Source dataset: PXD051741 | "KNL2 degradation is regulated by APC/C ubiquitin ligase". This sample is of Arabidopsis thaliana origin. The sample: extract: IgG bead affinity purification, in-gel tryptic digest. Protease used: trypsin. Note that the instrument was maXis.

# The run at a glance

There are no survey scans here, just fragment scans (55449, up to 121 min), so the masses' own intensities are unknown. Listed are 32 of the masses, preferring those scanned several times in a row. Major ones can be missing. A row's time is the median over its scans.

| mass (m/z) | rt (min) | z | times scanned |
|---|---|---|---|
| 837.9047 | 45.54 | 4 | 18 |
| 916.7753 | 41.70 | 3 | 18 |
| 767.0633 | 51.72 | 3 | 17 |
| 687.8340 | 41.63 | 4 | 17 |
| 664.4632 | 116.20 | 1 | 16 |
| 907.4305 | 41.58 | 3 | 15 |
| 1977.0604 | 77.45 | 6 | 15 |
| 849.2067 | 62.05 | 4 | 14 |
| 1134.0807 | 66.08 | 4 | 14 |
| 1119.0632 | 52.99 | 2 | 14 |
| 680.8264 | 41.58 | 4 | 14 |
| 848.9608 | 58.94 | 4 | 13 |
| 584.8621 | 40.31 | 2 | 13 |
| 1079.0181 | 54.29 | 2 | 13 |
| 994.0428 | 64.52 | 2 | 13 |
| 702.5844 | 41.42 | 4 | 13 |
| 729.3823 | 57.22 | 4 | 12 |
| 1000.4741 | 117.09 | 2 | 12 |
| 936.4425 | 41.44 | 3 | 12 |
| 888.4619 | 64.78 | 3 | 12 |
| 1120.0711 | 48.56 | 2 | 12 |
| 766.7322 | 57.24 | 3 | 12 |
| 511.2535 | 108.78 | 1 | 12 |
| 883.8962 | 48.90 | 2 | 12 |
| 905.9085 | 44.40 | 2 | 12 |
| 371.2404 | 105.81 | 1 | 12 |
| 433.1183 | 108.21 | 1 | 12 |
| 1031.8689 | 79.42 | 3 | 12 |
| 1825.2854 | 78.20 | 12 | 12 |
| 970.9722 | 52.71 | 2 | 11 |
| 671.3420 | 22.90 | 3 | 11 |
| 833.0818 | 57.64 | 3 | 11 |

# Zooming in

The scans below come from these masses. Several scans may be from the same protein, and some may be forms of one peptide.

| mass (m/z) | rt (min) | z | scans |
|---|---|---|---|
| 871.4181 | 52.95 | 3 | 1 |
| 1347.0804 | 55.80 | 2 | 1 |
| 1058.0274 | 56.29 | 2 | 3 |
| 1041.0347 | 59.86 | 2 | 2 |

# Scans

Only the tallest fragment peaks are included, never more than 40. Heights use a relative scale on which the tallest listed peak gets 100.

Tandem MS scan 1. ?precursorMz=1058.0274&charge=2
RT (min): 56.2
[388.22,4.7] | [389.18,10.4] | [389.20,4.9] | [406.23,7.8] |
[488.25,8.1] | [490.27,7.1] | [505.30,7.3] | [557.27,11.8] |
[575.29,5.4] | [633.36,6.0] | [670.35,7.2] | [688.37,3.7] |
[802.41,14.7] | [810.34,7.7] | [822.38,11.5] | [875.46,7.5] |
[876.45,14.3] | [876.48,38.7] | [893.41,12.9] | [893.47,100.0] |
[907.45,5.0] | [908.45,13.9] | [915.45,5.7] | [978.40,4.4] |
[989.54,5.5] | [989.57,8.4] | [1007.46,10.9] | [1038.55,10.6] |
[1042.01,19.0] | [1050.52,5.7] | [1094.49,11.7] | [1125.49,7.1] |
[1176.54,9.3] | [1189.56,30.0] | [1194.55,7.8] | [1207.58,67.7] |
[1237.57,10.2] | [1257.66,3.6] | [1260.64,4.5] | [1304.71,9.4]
Best match: SAM[+15.9949]YNQVSEVIPVTGFEVK with an M+1 precursor - 60%; another sequence or form - 40%
Matched peaks:
[388.22,4.7] "?" | [389.18,10.4] "?" | [389.20,4.9] "?" | [406.23,7.8] "?" |
[488.25,8.1] "?" | [490.27,7.1] "?" | [505.30,7.3] "?" | [557.27,11.8] "?" |
[575.29,5.4] "?" | [633.36,6.0] "?" | [670.35,7.2] "?" | [688.37,3.7] "?" |
[802.41,14.7] "?" | [810.34,7.7] "b7" | [822.38,11.5] "?" | [875.46,7.5] "?" |
[876.45,14.3] "?" | [876.48,38.7] "y8" | [893.41,12.9] "?" | [893.47,100.0] "?" |
[907.45,5.0] "?" | [908.45,13.9] "?" | [915.45,5.7] "?" | [978.40,4.4] "?" |
[989.54,5.5] "?" | [989.57,8.4] "y9" | [1007.46,10.9] "?" | [1038.55,10.6] "?" |
[1042.01,19.0] "?" | [1050.52,5.7] "?" | [1094.49,11.7] "?" | [1125.49,7.1] "b10" |
[1176.54,9.3] "?" | [1189.56,30.0] "?" | [1194.55,7.8] "?" | [1207.58,67.7] "?" |
[1237.57,10.2] "?" | [1257.66,3.6] "?" | [1260.64,4.5] "?" | [1304.71,9.4] "y12"

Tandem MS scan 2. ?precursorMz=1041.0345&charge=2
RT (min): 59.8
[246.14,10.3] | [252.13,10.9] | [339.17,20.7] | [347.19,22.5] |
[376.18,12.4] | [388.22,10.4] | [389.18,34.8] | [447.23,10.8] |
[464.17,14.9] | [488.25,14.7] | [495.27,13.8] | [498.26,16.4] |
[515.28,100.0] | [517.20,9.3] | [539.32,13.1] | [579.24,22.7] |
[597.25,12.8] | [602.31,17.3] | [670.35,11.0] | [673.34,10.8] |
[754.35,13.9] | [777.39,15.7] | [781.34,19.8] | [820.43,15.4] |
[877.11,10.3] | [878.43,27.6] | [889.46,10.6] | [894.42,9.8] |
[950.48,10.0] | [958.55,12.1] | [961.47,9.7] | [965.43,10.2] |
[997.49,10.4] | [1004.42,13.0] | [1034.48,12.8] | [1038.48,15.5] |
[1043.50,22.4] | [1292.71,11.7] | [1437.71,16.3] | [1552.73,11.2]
Best match: FDLAVQDVNVLLGSDPNHK - 90%
Matched peaks:
[246.14,10.3] "?" | [252.13,10.9] "?" | [339.17,20.7] "?" | [347.19,22.5] "?" |
[376.18,12.4] "b3" | [388.22,10.4] "?" | [389.18,34.8] "?" | [447.23,10.8] "b4" |
[464.17,14.9] "?" | [488.25,14.7] "?" | [495.27,13.8] "y4" | [498.26,16.4] "?" |
[515.28,100.0] "?" | [517.20,9.3] "?" | [539.32,13.1] "?" | [579.24,22.7] "?" |
[597.25,12.8] "?" | [602.31,17.3] "?" | [670.35,11.0] "?" | [673.34,10.8] "?" |
[754.35,13.9] "y7" | [777.39,15.7] "?" | [781.34,19.8] "?" | [820.43,15.4] "?" |
[877.11,10.3] "?" | [878.43,27.6] "?" | [889.46,10.6] "?" | [894.42,9.8] "?" |
[950.48,10.0] "?" | [958.55,12.1] "?" | [961.47,9.7] "?" | [965.43,10.2] "?" |
[997.49,10.4] "?" | [1004.42,13.0] "?" | [1034.48,12.8] "?" | [1038.48,15.5] "?" |
[1043.50,22.4] "?" | [1292.71,11.7] "y12" | [1437.71,16.3] "?" | [1552.73,11.2] "?"

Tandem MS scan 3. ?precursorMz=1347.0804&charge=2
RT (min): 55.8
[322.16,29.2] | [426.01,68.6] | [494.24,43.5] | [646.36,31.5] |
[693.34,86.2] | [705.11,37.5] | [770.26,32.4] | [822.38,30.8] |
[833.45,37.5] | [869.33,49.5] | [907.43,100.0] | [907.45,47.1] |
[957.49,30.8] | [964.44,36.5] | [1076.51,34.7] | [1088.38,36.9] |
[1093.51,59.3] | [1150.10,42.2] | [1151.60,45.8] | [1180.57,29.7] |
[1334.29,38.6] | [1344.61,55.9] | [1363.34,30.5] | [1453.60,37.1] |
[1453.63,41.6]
Best match: [-17.0265]-QGGDGNEEVSETITAEEAAEQATAM[+15.9949]R - 90%
Matched peaks:
[322.16,29.2] "y2" | [426.01,68.6] "?" | [494.24,43.5] "y4" | [646.36,31.5] "?" |
[693.34,86.2] "y6" | [705.11,37.5] "?" | [770.26,32.4] "b8" | [822.38,30.8] "y7" |
[833.45,37.5] "?" | [869.33,49.5] "b9" | [907.43,100.0] "?" | [907.45,47.1] "?" |
[957.49,30.8] "?" | [964.44,36.5] "?" | [1076.51,34.7] "?" | [1088.38,36.9] "?" |
[1093.51,59.3] "y10" | [1150.10,42.2] "?" | [1151.60,45.8] "?" | [1180.57,29.7] "?" |
[1334.29,38.6] "?" | [1344.61,55.9] "?" | [1363.34,30.5] "?" | [1453.60,37.1] "?" |
[1453.63,41.6] "?"

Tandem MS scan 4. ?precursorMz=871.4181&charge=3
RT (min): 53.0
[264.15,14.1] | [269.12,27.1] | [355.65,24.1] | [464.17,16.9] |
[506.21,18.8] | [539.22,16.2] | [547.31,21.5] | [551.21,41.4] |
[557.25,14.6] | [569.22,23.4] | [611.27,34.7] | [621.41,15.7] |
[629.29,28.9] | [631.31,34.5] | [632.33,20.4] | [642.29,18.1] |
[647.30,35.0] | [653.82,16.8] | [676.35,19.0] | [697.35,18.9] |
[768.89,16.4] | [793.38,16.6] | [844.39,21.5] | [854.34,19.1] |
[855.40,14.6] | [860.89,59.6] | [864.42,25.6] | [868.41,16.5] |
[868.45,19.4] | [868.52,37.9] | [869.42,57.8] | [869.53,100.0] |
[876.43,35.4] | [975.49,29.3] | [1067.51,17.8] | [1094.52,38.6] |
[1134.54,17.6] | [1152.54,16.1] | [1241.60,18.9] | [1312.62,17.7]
Best match: SSSQGTVPM[+15.9949]SQISPSFVAESVDEVK - 90%
Matched peaks:
[264.15,14.1] "?" | [269.12,27.1] "?" | [355.65,24.1] "?" | [464.17,16.9] "?" |
[506.21,18.8] "?" | [539.22,16.2] "?" | [547.31,21.5] "?" | [551.21,41.4] "?" |
[557.25,14.6] "?" | [569.22,23.4] "?" | [611.27,34.7] "?" | [621.41,15.7] "?" |
[629.29,28.9] "b7-H2O" | [631.31,34.5] "?" | [632.33,20.4] "?" | [642.29,18.1] "?" |
[647.30,35.0] "b7" | [653.82,16.8] "y12^2+" | [676.35,19.0] "y6" | [697.35,18.9] "y13^2+" |
[768.89,16.4] "?" | [793.38,16.6] "?" | [844.39,21.5] "?" | [854.34,19.1] "?" |
[855.40,14.6] "?" | [860.89,59.6] "?" | [864.42,25.6] "?" | [868.41,16.5] "?" |
[868.45,19.4] "?" | [868.52,37.9] "?" | [869.42,57.8] "?" | [869.53,100.0] "?" |
[876.43,35.4] "y8" | [975.49,29.3] "y9" | [1067.51,17.8] "?" | [1094.52,38.6] "?" |
[1134.54,17.6] "?" | [1152.54,16.1] "?" | [1241.60,18.9] "?" | [1312.62,17.7] "?"

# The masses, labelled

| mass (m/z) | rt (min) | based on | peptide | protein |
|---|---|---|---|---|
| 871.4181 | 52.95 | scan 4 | SSSQGTVPM[+15.9949]SQISPSFVAESVDEVK | MNU2 |
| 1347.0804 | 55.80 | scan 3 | [-17.0265]-QGGDGNEEVSETITAEEAAEQATAM[+15.9949]R | CLMP1 |
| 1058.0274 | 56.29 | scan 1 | SAM[+15.9949]YNQVSEVIPVTGFEVK with an M+1 precursor (uncertain) | SAP domain-containing protein (A0A178V0X9), if the peptide is right |
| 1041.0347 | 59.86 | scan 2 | FDLAVQDVNVLLGSDPNHK | CLMP1 |

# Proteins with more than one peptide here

- Scans 2 and 3: 2 peptides of Protein CLMP1 (CLMP1, O48802). These scans cover residues 141-159 and 654-679 of its 751 residues.